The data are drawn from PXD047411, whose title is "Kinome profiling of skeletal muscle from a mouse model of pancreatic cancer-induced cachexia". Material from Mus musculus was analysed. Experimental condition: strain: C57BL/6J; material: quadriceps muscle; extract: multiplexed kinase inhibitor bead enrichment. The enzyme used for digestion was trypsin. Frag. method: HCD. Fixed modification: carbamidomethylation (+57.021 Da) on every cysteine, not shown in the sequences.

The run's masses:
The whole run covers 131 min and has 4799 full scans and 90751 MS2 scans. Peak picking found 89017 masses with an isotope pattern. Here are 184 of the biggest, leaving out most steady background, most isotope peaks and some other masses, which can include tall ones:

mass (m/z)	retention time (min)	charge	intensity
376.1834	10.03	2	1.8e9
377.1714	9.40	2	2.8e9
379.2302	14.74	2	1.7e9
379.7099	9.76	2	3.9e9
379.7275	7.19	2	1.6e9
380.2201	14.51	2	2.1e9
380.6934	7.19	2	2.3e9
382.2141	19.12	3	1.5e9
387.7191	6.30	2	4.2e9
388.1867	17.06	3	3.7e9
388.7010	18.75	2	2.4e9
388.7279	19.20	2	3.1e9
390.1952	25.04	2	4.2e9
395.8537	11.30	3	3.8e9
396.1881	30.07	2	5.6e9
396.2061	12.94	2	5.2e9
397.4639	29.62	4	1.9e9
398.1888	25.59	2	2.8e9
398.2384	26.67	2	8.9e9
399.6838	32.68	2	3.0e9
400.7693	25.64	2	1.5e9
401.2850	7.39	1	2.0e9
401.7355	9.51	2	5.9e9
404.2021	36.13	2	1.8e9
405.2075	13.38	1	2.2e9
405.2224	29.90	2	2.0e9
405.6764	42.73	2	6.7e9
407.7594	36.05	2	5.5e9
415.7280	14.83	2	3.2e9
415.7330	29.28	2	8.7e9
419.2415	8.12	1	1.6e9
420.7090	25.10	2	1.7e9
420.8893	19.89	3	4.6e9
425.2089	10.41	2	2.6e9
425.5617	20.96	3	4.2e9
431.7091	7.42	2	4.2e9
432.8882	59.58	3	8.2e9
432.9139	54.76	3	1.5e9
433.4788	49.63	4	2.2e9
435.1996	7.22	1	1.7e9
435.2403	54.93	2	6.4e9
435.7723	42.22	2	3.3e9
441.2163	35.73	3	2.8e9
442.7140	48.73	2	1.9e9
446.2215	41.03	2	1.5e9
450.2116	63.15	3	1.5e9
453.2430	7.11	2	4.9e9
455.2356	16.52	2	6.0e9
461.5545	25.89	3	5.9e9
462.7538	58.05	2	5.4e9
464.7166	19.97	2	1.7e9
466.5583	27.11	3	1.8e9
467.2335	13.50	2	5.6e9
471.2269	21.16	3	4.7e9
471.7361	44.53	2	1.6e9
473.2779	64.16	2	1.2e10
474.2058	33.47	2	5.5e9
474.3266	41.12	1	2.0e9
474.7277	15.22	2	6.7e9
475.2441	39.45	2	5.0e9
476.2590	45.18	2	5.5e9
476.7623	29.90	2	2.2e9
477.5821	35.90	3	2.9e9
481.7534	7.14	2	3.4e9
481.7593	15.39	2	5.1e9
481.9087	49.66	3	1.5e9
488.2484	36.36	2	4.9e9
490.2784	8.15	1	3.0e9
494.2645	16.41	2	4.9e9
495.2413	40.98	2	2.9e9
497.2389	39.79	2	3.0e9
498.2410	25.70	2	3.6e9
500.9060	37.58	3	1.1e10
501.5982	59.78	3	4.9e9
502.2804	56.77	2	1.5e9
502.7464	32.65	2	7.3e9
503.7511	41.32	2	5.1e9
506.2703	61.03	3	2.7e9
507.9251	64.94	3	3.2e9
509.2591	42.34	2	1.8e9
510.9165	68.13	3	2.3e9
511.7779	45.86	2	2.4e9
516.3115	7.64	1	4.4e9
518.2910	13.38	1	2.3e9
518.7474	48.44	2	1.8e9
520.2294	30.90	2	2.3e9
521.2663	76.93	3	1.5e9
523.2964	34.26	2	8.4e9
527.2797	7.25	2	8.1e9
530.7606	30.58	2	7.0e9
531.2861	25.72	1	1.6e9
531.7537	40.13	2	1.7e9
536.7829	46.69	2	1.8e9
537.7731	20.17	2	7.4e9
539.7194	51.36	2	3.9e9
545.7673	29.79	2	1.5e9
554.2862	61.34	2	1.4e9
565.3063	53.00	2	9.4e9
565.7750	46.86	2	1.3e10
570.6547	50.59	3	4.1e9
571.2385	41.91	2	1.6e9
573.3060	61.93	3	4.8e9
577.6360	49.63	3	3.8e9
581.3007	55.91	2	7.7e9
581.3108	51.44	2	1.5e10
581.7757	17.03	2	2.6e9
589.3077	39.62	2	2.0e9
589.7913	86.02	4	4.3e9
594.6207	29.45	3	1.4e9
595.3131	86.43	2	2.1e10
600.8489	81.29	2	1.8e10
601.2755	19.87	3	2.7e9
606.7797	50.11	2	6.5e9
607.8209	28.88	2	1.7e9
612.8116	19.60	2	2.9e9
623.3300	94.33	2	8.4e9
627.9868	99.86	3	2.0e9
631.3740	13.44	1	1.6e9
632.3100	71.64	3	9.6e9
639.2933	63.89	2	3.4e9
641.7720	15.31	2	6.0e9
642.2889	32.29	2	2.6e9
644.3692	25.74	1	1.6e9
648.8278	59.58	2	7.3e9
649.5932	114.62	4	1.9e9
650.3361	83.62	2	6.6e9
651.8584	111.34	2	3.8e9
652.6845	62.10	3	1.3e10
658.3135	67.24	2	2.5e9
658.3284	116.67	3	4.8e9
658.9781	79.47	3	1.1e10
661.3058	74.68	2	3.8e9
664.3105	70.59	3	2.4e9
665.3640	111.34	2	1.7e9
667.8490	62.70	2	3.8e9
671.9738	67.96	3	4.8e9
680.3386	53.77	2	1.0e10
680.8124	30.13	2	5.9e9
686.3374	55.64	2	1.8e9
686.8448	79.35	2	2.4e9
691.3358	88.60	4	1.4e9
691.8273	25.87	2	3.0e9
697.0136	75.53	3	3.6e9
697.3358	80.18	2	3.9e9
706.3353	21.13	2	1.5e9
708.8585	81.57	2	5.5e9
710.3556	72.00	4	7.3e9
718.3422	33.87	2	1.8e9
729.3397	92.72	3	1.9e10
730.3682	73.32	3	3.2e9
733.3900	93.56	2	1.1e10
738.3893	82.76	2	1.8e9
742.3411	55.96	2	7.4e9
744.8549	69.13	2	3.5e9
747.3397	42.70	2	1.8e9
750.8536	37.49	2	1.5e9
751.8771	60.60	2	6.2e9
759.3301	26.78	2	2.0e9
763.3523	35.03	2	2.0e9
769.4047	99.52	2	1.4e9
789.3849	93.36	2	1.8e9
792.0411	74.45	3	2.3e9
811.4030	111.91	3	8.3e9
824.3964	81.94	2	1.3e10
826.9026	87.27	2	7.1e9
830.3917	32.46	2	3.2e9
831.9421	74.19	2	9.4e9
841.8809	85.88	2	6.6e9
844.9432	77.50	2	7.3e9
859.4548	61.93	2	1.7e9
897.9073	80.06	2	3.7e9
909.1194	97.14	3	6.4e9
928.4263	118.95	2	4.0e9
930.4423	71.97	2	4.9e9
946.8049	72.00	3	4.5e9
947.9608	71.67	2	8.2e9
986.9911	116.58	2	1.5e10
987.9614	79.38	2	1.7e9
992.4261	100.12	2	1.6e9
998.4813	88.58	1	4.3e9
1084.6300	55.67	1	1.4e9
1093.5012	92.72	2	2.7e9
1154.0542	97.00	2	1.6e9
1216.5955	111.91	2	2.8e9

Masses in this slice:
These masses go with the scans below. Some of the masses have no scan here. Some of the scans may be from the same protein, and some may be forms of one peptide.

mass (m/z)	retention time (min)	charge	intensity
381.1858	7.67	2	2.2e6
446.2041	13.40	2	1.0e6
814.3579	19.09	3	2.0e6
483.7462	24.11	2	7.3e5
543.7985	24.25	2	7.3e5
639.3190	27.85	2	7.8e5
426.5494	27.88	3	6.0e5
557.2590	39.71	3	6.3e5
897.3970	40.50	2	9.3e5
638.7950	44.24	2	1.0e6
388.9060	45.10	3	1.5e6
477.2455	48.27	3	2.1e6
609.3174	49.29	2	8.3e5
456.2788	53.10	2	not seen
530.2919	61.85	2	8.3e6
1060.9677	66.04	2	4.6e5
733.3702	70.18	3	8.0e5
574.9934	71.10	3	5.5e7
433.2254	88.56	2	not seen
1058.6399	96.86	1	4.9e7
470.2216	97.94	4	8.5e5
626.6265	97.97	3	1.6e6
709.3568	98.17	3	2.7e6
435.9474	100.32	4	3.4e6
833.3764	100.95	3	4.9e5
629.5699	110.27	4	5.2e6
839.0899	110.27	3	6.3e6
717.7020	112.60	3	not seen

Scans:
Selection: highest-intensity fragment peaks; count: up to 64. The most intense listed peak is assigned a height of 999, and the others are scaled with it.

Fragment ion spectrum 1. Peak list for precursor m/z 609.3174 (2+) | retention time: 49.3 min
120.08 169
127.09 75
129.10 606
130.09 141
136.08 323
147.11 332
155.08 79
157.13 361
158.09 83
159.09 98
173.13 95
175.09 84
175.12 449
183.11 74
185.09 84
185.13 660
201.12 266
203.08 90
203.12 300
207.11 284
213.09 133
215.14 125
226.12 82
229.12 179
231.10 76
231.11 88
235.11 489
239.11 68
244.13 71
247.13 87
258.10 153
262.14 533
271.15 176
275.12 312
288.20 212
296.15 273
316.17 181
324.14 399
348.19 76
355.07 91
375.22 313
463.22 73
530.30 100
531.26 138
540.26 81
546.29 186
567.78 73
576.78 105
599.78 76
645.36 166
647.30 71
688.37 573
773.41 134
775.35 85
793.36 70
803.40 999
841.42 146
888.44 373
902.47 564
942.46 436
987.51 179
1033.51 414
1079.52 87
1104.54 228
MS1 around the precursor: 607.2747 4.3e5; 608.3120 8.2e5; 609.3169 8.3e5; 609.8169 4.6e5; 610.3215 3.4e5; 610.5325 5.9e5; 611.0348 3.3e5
Candidate: IAMVDGTQINR - 0.99
Assignments:
175.12  y1
530.30  y4
688.37  y6
803.40  y7
902.47  y8
1033.51  y9
1104.54  y10
185.13  b2
316.17  b3
158.09  y1-NH3
157.13  a2

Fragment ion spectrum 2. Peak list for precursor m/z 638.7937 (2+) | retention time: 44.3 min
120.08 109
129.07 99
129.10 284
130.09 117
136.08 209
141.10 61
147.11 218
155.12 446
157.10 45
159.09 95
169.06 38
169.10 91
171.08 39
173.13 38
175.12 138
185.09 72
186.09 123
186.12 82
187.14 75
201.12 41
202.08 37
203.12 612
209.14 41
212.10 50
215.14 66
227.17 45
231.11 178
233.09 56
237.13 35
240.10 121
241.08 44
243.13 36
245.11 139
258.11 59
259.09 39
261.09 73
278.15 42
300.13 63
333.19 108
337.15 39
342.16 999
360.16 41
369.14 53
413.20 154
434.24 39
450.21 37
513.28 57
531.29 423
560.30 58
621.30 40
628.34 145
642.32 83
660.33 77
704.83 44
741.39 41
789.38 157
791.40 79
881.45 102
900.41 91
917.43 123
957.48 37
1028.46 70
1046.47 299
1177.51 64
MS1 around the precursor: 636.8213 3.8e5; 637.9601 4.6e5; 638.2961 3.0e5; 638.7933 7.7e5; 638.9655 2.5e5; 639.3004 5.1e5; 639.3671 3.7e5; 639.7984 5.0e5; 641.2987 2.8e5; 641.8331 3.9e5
Candidate: VMEQEEPTWK - 0.99
Assignments:
147.11  y1
333.19  y2
434.24  y3
531.29  y4
660.33  y5
789.38  y6
917.43  y7
1046.47  y8
1177.51  y9
231.11  b2
360.16  b3
129.10  y1-H2O
130.09  y1-NH3
513.28  y4-H2O
642.32  y5-H2O
900.41  y7-NH3
450.21  y7-H2O^2
1028.46  y8-H2O
203.12  a2
159.09  immonium W

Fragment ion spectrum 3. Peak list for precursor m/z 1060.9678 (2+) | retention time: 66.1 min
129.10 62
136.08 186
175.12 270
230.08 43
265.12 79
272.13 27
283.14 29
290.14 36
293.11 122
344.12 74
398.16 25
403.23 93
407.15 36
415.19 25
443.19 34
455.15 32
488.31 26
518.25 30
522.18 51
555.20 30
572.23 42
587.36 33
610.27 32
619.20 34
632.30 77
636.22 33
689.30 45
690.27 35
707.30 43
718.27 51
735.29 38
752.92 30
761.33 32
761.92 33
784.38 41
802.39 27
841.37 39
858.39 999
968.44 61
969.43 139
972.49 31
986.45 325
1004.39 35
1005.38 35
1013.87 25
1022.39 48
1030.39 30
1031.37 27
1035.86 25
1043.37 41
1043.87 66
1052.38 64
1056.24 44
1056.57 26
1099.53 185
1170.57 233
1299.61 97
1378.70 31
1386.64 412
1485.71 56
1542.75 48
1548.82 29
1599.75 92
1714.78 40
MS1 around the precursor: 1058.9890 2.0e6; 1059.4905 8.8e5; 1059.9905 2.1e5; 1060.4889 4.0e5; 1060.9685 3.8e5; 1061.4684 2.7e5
Candidate: YENDGGVSEAIQPENDIDR - 0.99
Assignments:
175.12  y1
290.14  y2
403.23  y3
518.25  y4
632.30  y5
761.33  y6
858.39  y7
986.45  y8
1099.53  y9
1170.57  y10
1299.61  y11
1386.64  y12
1485.71  y13
1542.75  y14
1599.75  y15
1714.78  y16
293.11  b2
407.15  b3
522.18  b4
636.22  b6
735.29  b7
1022.39  b10
272.13  y2-H2O
841.37  y7-NH3
968.44  y8-H2O
969.43  y8-NH3
619.20  b6-NH3
718.27  b7-NH3
1004.39  b10-H2O
1005.38  b10-NH3
265.12  a2
707.30  a7
230.08  internal ND
344.12  internal NDGG
136.08  immonium Y

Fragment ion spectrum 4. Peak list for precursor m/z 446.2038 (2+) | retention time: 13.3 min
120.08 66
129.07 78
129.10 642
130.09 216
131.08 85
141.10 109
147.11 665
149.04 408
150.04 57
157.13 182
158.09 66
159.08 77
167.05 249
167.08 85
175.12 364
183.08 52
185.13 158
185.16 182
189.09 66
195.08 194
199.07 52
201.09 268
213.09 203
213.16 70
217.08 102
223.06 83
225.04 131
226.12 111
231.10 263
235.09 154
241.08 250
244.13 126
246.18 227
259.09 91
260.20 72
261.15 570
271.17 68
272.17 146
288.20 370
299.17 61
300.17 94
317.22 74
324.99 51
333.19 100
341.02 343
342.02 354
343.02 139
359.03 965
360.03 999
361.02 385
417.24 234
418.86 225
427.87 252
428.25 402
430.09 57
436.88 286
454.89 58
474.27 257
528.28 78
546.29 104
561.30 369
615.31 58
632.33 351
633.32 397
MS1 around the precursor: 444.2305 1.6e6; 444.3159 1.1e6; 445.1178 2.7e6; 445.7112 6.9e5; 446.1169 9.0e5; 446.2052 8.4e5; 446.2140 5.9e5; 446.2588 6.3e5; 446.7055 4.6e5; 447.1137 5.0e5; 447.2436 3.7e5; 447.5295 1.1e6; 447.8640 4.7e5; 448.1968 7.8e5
Candidate: EDTEELR - 0.85
Assignments:
175.12  y1
288.20  y2
417.24  y3
546.29  y4
158.09  y1-NH3
271.17  y2-NH3
528.28  y4-H2O
217.08  a2

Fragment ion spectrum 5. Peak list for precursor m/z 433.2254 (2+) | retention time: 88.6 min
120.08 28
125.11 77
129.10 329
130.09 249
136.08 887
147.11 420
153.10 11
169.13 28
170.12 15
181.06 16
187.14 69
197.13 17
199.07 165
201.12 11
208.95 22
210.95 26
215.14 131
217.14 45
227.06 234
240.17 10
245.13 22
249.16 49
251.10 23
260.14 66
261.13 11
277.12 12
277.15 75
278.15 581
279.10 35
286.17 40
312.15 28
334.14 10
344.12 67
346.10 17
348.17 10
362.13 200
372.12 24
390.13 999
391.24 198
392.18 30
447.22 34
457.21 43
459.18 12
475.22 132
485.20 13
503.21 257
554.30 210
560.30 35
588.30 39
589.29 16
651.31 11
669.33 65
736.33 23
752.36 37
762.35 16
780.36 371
Candidate: TIEMLMK - 0.95
Assignments:
147.11  y1
278.15  y2
391.24  y3
651.31  y5
215.14  b2
475.22  b4
588.30  b5
129.10  y1-H2O
130.09  y1-NH3
260.14  y2-H2O
261.13  y2-NH3
197.13  b2-H2O
457.21  b4-H2O
187.14  a2
447.22  a4
560.30  a5

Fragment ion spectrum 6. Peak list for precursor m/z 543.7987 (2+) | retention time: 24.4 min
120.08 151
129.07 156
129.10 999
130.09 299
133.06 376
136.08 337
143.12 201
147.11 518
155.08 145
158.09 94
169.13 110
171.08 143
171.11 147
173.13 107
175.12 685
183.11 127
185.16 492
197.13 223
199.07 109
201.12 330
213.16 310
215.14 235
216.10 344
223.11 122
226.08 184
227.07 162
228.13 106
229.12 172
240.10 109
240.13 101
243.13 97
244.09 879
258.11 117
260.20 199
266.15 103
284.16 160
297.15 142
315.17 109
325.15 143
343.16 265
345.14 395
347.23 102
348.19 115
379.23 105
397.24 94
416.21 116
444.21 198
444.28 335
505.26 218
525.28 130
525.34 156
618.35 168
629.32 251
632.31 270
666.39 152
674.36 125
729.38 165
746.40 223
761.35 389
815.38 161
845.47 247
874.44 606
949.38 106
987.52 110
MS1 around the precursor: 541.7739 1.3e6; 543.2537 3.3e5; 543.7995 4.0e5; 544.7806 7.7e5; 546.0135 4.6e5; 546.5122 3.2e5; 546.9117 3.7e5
Candidate: VLLENQQSR - 0.99
Assignments:
175.12  y1
632.31  y5
761.35  y6
874.44  y7
987.52  y8
213.16  b2
158.09  y1-NH3
185.16  a2

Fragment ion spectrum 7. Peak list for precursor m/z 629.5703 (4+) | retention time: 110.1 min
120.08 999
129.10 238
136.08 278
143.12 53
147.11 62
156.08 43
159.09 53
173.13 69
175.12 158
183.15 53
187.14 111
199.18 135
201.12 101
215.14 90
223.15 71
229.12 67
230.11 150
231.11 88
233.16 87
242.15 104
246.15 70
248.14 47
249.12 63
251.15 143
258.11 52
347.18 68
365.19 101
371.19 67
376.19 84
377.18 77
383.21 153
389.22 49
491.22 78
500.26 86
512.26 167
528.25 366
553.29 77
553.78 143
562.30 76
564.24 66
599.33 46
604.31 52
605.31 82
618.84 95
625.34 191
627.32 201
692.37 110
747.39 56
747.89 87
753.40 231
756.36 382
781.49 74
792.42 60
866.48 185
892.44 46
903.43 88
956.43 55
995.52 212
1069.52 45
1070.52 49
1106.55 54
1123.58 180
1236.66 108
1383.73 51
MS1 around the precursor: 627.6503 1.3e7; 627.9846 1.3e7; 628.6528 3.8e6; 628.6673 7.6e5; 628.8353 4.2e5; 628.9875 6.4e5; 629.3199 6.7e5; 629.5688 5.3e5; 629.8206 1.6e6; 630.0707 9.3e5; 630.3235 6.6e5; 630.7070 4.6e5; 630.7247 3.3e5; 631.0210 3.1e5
Candidate: HLNYVEFTQFLQELQLEHAR - 0.99
Assignments:
175.12  y1
246.15  y2
383.21  y3
512.26  y4
625.34  y5
753.40  y6
866.48  y7
995.52  y8
1123.58  y9
562.30  y9^2
1236.66  y10
618.84  y10^2
1383.73  y11
692.37  y11^2
251.15  b2
365.19  b3
528.25  b4
627.32  b5
756.36  b6
903.43  b7
1106.55  y9-NH3
553.29  y9-H2O^2
553.78  y9-NH3^2
747.39  y12-H2O^2
747.89  y12-NH3^2
347.18  b3-H2O
223.15  a2
500.26  a4
599.33  a5
201.12  internal VE-CO
229.12  internal VE
230.11  internal TQ
231.11  internal FT-H2O
242.15  internal LQ
249.12  internal FT
258.11  internal QE
371.19  internal LQE
389.22  internal QFL
120.08  immonium F
136.08  immonium Y

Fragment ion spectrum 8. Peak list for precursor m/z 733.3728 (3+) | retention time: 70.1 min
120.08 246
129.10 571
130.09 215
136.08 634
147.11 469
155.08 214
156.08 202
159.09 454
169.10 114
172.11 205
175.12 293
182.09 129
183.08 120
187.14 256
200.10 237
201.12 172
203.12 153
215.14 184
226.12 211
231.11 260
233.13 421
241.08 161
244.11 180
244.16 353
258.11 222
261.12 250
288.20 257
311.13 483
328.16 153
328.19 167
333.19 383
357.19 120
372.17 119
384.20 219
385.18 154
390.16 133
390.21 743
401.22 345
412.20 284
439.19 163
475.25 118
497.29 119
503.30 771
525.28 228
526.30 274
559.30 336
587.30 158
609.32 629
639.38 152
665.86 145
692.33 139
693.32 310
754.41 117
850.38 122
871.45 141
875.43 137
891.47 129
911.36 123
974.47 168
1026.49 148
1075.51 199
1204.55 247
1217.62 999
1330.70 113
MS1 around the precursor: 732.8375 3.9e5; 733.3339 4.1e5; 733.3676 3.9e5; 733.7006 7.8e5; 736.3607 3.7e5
Candidate: QAQEPAGWLPGATHDLPNAPK - 0.90
Assignments:
147.11  y1
244.16  y2
526.30  y5
639.38  y6
754.41  y7
891.47  y8
1217.62  y12
609.32  y12^2
1330.70  y13
665.86  y13^2
871.45  y17^2
200.10  b2
328.16  b3
1026.49  b20^2
129.10  y1-H2O
130.09  y1-NH3
182.09  b2-H2O
183.08  b2-NH3
311.13  b3-NH3
439.19  b4-H2O
850.38  b8-H2O
172.11  a2
226.12  internal PAG
357.19  internal GWL
412.20  internal PAGW
525.28  internal PAGWL
159.09  immonium W

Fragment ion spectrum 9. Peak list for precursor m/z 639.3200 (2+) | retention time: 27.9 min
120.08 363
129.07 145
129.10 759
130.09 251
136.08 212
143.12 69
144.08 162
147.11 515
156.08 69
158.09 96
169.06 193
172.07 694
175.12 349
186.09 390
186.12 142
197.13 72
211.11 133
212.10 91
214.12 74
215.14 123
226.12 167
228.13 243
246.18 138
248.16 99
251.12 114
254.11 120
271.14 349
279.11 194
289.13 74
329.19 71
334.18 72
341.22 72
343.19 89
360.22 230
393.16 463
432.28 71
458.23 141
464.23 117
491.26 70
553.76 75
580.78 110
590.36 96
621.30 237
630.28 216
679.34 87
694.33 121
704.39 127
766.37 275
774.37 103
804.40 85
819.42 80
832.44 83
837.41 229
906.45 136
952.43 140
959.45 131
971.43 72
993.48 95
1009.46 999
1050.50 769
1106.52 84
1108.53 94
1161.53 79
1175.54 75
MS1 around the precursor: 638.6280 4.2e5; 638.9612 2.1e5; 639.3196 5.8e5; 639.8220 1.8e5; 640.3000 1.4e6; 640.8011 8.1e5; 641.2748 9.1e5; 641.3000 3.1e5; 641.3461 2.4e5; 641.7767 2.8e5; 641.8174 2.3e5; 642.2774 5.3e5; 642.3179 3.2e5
Candidate: VQGSSDSTVLER - 0.99
Assignments:
175.12  y1
704.39  y6
819.42  y7
906.45  y8
993.48  y9
1050.50  y10
228.13  b2
158.09  y1-NH3
1161.53  y11-NH3
580.78  y11-H2O^2
211.11  b2-NH3

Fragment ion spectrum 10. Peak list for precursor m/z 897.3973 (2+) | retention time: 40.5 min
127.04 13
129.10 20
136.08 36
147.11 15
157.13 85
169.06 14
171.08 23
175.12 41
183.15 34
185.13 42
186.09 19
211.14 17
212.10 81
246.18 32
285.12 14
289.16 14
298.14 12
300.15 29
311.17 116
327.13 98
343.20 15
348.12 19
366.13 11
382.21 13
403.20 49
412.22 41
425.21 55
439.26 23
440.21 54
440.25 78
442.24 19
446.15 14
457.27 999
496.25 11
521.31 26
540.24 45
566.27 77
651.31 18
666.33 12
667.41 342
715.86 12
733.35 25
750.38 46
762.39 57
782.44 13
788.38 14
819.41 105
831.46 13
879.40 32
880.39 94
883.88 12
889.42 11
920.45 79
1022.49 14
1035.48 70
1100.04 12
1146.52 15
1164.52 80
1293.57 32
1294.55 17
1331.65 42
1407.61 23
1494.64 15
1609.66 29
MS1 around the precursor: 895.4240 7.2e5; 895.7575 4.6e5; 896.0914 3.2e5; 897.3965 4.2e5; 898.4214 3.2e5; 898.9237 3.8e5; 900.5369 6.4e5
Candidate: AIDSNEEDTGPVYNNR - 0.99
Assignments:
175.12  y1
289.16  y2
403.20  y3
566.27  y4
762.39  y6
819.41  y7
920.45  y8
1035.48  y9
1164.52  y10
1293.57  y11
1407.61  y12
1494.64  y13
1609.66  y14
185.13  b2
300.15  b3
1146.52  y10-H2O
157.13  a2
446.15  internal DSNE
136.08  immonium Y

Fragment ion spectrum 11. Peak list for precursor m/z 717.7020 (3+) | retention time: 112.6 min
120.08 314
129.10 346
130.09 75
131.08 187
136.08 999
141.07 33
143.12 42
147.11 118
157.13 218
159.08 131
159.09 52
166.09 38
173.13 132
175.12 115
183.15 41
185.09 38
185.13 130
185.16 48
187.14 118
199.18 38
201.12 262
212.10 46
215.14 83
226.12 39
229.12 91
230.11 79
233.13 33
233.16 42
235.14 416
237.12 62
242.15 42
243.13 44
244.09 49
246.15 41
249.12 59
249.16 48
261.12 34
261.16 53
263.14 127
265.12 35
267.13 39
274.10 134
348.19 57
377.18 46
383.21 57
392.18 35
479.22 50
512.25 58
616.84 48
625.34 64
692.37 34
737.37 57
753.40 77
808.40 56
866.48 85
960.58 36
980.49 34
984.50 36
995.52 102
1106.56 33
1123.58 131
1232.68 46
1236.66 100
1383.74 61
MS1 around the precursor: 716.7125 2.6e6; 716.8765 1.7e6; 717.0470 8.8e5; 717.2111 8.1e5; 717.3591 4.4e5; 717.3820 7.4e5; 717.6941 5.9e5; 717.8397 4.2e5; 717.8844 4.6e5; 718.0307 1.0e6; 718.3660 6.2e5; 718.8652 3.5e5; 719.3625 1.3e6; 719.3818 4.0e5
Relative to scan 7, this peptide measures about 364.17 Da lighter. Shared peaks include that scan's y5, y6, y7, y8, y9, y10, y11 and y11^2.
Candidate: YVEFTQFLQELQLEHAR - 0.99
Assignments:
175.12  y1
246.15  y2
383.21  y3
512.25  y4
625.34  y5
753.40  y6
866.48  y7
995.52  y8
1123.58  y9
1236.66  y10
1383.74  y11
692.37  y11^2
263.14  b2
392.18  b3
1106.56  y9-NH3
235.14  a2
201.12  internal VE-CO
212.10  internal TQ-H2O
215.14  internal EL-CO
229.12  internal VE
230.11  internal TQ
242.15  internal LQ
243.13  internal EL
249.12  internal FT
377.18  internal FTQ
120.08  immonium F
136.08  immonium Y

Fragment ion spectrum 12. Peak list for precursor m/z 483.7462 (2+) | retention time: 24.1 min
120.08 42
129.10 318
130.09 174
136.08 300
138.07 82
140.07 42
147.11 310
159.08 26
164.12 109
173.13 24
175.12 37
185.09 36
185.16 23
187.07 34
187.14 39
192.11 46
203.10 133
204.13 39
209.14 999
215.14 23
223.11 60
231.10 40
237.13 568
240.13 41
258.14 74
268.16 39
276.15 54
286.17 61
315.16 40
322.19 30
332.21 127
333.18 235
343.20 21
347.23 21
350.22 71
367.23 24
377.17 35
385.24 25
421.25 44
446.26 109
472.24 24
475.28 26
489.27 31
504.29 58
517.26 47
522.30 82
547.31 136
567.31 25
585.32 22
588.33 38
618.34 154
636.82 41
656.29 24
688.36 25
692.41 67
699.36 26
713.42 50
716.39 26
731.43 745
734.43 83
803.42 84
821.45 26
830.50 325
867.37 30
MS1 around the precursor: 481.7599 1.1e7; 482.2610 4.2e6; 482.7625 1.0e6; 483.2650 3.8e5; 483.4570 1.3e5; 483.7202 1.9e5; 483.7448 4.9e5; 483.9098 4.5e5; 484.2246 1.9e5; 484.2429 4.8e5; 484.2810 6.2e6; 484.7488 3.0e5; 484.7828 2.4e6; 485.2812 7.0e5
Candidate: YSQVDNLK - 0.99
Assignments:
147.11  y1
489.27  y4
588.33  y5
716.39  y6
803.42  y7
129.10  y1-H2O
130.09  y1-NH3
472.24  y4-NH3
699.36  y6-NH3
223.11  a2
136.08  immonium Y
Likely also present: HVLATLGEK (2+, m/z 484.28): b2 237.13, y2 276.15, y3 333.18, b3 350.22, b4 421.25, y4 446.26, b5 522.30, y5 547.31, y6 618.34, b7 692.41, y7 731.43, b8 821.45, y8 830.50

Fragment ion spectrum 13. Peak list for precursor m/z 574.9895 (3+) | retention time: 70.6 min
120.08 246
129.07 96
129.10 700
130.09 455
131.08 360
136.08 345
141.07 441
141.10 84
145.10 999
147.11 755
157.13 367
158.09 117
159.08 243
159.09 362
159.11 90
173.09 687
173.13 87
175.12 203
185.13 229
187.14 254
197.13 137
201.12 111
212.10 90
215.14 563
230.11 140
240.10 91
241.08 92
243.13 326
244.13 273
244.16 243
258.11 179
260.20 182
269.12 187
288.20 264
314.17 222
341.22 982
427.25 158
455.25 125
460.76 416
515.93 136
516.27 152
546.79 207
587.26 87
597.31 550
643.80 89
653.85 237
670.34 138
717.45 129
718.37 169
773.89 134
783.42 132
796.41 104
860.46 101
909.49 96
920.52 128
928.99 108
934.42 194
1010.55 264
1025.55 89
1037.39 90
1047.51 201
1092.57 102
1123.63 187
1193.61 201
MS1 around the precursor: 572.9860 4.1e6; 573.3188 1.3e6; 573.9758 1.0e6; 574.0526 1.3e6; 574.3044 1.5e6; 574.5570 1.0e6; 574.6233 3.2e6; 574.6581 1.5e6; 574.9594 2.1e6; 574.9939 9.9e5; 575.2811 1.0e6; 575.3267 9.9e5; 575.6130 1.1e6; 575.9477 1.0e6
Candidate: no reliable match

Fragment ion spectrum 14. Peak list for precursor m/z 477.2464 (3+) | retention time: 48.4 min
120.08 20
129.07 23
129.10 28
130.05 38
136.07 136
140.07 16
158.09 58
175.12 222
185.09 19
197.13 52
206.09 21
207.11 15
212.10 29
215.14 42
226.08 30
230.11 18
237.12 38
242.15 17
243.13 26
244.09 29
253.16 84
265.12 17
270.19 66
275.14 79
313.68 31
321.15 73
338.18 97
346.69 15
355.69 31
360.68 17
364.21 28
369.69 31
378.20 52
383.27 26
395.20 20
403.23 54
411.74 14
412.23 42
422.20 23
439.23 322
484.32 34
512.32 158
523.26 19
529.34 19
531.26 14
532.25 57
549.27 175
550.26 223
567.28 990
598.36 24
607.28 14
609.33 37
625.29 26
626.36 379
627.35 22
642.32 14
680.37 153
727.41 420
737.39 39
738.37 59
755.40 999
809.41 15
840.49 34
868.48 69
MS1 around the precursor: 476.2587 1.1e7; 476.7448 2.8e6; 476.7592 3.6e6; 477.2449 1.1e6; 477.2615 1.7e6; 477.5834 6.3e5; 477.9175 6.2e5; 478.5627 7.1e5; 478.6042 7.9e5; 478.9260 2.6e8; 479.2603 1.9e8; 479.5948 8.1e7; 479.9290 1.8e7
Candidate: unknown

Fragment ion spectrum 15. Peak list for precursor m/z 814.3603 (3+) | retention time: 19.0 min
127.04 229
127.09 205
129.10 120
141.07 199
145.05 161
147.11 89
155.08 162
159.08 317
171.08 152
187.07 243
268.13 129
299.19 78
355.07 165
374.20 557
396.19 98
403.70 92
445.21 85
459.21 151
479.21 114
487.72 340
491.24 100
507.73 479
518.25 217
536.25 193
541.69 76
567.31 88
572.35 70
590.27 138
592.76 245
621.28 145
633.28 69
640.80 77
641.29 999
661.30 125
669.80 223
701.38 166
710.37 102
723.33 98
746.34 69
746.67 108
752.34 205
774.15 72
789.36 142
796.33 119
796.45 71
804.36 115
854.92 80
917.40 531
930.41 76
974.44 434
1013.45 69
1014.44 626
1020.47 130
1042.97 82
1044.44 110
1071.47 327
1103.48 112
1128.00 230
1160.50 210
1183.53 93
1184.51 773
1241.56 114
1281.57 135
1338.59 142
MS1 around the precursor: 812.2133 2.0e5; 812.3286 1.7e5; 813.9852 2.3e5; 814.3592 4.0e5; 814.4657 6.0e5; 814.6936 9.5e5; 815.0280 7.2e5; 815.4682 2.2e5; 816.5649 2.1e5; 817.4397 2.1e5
Candidate: no confident match

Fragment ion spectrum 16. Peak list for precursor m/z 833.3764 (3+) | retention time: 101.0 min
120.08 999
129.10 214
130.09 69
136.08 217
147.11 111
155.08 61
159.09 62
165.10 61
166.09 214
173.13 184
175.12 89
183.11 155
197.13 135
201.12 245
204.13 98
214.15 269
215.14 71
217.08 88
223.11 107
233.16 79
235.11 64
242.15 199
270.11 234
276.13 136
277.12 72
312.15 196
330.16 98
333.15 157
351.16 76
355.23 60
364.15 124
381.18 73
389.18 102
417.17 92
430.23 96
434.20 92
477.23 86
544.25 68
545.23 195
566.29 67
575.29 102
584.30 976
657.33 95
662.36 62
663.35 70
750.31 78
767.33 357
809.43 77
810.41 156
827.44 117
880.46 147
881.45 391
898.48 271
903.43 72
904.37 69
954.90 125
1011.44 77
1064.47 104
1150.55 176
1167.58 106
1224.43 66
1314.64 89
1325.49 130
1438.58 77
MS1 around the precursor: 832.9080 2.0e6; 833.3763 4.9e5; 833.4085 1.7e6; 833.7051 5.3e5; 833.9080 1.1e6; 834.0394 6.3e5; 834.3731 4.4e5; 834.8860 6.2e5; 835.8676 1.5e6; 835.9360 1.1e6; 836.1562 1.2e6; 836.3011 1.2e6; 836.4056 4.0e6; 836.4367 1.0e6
Candidate: unassigned

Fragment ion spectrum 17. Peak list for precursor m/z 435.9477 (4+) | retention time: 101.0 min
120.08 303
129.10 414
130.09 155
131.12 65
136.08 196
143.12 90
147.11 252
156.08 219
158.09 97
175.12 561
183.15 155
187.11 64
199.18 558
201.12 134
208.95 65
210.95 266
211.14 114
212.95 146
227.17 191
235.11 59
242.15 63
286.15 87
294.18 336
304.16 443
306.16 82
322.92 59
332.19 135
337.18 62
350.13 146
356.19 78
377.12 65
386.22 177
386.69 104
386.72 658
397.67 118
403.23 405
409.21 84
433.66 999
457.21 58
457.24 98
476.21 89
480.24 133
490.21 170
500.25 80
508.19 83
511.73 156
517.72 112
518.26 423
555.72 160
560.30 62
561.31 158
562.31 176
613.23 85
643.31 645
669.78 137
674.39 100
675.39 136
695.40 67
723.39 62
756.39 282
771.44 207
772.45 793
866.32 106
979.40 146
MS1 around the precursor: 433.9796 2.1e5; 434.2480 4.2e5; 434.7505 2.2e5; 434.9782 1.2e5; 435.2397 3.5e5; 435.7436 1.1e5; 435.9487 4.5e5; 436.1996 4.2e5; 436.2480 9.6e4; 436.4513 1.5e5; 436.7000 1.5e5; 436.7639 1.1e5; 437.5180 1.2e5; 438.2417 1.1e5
Candidate: no confident match

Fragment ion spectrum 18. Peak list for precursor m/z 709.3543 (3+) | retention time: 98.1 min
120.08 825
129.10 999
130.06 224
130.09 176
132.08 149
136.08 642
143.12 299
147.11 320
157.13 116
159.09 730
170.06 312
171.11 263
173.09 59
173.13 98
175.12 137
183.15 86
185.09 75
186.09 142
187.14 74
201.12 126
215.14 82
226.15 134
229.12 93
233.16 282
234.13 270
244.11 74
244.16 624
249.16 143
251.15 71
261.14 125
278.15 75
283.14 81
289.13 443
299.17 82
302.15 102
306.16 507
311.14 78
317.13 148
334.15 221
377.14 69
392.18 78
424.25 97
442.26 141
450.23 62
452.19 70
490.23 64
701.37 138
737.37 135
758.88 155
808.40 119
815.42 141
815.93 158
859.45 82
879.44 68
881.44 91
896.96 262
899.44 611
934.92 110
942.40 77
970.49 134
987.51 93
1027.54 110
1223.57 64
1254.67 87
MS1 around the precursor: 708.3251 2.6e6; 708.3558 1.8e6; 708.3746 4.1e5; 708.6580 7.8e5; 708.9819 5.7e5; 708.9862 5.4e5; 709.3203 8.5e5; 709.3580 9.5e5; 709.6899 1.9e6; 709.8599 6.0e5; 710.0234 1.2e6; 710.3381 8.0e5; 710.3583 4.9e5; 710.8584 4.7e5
Candidate: WFYIDFGGLKPSGSEPTPK - 0.99
Assignments:
147.11  y1
244.16  y2
442.26  y4
899.44  y9
450.23  y9^2
1027.54  y10
1254.67  y13
701.37  y14^2
758.88  y15^2
815.42  y16^2
896.96  y17^2
970.49  y18^2
334.15  b2
129.10  y1-H2O
130.09  y1-NH3
226.15  y2-H2O
424.25  y4-H2O
881.44  y9-H2O
306.16  a2
143.12  internal GL-CO
171.11  internal GL
185.09  internal PS
201.12  internal ID-CO
229.12  internal ID
283.14  internal FY-CO
311.14  internal FY
377.14  internal DFGG
392.18  internal YID
120.08  immonium F
136.08  immonium Y
159.09  immonium W
815.93  y16^2 M+1

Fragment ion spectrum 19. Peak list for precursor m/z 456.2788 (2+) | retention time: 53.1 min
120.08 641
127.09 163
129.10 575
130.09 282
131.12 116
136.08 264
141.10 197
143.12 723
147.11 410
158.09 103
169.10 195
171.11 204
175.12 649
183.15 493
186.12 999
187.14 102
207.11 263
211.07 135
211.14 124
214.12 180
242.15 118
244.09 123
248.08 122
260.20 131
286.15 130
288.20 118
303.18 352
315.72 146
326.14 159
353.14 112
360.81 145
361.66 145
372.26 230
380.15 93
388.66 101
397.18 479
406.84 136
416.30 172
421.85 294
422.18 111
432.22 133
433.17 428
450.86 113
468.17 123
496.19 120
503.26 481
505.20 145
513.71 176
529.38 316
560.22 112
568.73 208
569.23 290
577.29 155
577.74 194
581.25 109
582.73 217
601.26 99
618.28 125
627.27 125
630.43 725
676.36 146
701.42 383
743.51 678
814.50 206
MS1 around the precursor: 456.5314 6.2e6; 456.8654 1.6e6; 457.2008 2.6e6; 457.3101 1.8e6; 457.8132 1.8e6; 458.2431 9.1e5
Candidate: PLAELQLK - 0.65
Assignments:
147.11  y1
260.20  y2
701.42  y6
814.50  y7
211.14  b2
129.10  y1-H2O
130.09  y1-NH3
183.15  a2

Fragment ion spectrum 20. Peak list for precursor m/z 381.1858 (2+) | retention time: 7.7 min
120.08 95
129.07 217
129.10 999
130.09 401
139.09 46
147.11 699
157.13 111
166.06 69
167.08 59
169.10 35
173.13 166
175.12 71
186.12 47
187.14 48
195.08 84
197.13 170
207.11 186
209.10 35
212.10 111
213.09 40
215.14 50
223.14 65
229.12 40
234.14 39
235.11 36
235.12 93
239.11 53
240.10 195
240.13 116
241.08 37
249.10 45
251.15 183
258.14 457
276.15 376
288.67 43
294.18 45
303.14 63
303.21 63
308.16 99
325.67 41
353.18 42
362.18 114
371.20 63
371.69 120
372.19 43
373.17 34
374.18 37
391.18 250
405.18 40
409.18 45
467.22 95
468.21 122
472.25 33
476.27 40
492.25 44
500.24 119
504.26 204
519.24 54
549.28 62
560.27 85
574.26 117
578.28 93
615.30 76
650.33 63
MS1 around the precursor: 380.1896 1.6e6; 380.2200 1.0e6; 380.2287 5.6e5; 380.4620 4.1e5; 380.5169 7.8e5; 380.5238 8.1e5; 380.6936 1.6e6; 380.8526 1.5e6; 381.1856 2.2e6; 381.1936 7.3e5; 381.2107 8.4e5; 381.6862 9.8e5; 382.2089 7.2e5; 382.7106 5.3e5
Candidate: AGEDLEK - 0.85
Assignments:
147.11  y1
276.15  y2
504.26  y4
129.07  b2
129.10  y1-H2O
130.09  y1-NH3
258.14  y2-H2O
615.30  y5-H2O
308.16  y5-H2O^2
240.10  b3-H2O
468.21  b5-H2O
372.19  precursor-H2O^2

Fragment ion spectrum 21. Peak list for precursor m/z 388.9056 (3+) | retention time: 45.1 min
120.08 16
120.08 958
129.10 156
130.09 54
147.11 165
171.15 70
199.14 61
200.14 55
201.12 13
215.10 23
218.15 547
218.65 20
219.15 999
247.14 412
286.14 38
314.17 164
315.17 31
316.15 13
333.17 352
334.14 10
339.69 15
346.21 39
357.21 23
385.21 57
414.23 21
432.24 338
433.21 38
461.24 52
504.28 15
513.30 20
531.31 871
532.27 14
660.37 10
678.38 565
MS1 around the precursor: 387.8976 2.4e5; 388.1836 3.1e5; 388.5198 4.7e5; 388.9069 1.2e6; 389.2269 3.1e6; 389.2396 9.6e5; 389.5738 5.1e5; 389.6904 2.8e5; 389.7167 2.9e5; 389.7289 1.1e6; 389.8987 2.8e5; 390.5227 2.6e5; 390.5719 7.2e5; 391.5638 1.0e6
Candidate: PRPLAELQLK - 0.30
Assignments:
147.11  y1
129.10  y1-H2O
130.09  y1-NH3

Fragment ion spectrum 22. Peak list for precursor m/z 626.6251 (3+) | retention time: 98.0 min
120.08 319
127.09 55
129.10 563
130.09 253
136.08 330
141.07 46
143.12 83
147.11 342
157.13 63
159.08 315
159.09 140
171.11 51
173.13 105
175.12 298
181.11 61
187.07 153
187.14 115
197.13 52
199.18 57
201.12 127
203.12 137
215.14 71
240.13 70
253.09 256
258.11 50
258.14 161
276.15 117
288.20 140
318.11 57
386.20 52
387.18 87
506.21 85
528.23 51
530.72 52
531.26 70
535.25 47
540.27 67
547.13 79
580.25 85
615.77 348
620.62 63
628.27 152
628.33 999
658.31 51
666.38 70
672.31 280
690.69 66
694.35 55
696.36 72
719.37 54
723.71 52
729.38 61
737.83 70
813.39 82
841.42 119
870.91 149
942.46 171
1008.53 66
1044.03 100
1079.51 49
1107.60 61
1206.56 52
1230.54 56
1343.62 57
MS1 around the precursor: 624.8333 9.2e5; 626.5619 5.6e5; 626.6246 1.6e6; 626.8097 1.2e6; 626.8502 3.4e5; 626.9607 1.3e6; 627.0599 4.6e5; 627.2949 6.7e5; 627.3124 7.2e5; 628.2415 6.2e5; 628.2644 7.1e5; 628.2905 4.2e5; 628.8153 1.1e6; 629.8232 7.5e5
Candidate: SQAEACRAVQEIMQEK - 0.85
Assignments:
147.11  y1
276.15  y2
535.25  y4
1230.54  b11
615.77  b11^2
1343.62  b12
672.31  b12^2
737.83  b13^2
129.10  y1-H2O
130.09  y1-NH3
258.14  y2-H2O
386.20  y3-H2O
387.18  y3-NH3
620.62  precursor-H2O^3

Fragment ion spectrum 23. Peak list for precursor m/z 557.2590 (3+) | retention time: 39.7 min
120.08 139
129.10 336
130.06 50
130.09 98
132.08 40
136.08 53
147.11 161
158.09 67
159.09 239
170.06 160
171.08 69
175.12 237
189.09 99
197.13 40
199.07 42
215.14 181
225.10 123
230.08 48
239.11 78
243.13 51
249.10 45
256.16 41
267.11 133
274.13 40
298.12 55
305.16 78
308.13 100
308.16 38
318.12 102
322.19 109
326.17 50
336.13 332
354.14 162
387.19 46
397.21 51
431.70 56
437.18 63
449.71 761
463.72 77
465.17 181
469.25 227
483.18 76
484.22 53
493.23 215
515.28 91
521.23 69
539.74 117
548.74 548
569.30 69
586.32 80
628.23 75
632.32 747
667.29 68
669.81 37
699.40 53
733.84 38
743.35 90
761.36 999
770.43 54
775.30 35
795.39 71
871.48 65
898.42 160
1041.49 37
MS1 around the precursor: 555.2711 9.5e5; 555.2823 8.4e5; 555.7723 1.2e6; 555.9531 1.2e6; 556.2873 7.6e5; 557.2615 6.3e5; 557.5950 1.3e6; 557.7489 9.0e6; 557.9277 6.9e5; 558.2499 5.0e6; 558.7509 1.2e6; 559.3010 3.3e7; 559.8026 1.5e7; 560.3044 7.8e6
Candidate: WQQWADEHVQSQK - 0.60
Assignments:
147.11  y1
1041.49  y9
129.10  y1-H2O
130.09  y1-NH3
669.81  y11-NH3^2
733.84  y12-NH3^2
298.12  b2-NH3
159.09  immonium W
Likely also present: ESHEYFFR (2+, m/z 557.75): y1 175.12, y2 322.19, b3 354.14, y3 469.25, b4 483.18, y4 632.32, y5 761.36, y6 898.42

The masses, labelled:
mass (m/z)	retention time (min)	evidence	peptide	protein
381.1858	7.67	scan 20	AGEDLEK	Taf1d
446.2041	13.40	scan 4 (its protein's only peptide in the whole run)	EDTEELR	Gpatch8 (rests on one peptide)
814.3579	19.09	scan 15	unknown	-
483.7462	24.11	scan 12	YSQVDNLK	Abra
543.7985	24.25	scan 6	VLLENQQSR	Myo18b
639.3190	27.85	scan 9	VQGSSDSTVLER	Myo18b
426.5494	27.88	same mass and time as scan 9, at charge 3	VQGSSDSTVLER	Myo18b
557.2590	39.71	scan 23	WQQWADEHVQSQK (uncertain)	Abra, if the peptide is right
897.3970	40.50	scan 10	AIDSNEEDTGPVYNNR	Cacna1s
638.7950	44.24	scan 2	VMEQEEPTWK	Abra
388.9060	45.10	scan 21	PRPLAELQLK (only a guess)	Cacna1s, if the peptide is right
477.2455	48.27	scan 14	unknown	-
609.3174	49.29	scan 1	IAMVDGTQINR	Cacna1s
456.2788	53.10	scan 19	PLAELQLK (uncertain)	Cacna1s, if the peptide is right
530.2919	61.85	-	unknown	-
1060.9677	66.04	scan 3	YENDGGVSEAIQPENDIDR	Abra
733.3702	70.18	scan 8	QAQEPAGWLPGATHDLPNAPK	Abra
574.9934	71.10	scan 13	unknown	-
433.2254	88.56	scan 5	TIEMLMK	Cacna1s
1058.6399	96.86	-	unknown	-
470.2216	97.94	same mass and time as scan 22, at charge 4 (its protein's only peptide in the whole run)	SQAEACRAVQEIMQEK	Gart (rests on one peptide)
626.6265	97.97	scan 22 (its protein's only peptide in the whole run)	SQAEACRAVQEIMQEK	Gart (rests on one peptide)
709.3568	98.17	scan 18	WFYIDFGGLKPSGSEPTPK	Slc25a12
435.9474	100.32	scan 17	unknown	-
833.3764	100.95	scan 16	unknown	-
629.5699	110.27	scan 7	HLNYVEFTQFLQELQLEHAR	Slc25a12
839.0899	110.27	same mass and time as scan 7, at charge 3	HLNYVEFTQFLQELQLEHAR	Slc25a12
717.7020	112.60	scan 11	YVEFTQFLQELQLEHAR	Slc25a12

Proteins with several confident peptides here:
- Scans 1, 5 and 10: 3 peptides of Voltage-dependent L-type calcium channel subunit alpha-1S (Cacna1s, Q02789). These scans cover residues 476-482, 1023-1038 and 1292-1302 of its 1852 residues. Scans 19 and 21 may belong here too.
- Scans 2, 3, 8 and 12: 4 peptides of Actin-binding Rho-activating protein (Abra, Q8BUZ1). These scans cover residues 44-64, 125-143, 170-179 and 233-240 of its 375 residues. Scan 23 may belong here too.
- Scans 6 and 9: 2 peptides of Myosin XVIIIb (Myo18b, E9PV66). These scans cover residues 1085-1096 and 1630-1638 of its 2605 residues.
- Scans 7, 11 and 18: 3 peptides of Electrogenic aspartate/glutamate antiporter SLC25A12, mitochondrial (Slc25a12, Q8BH59). These scans cover residues 144-163 and 604-622 of its 677 residues.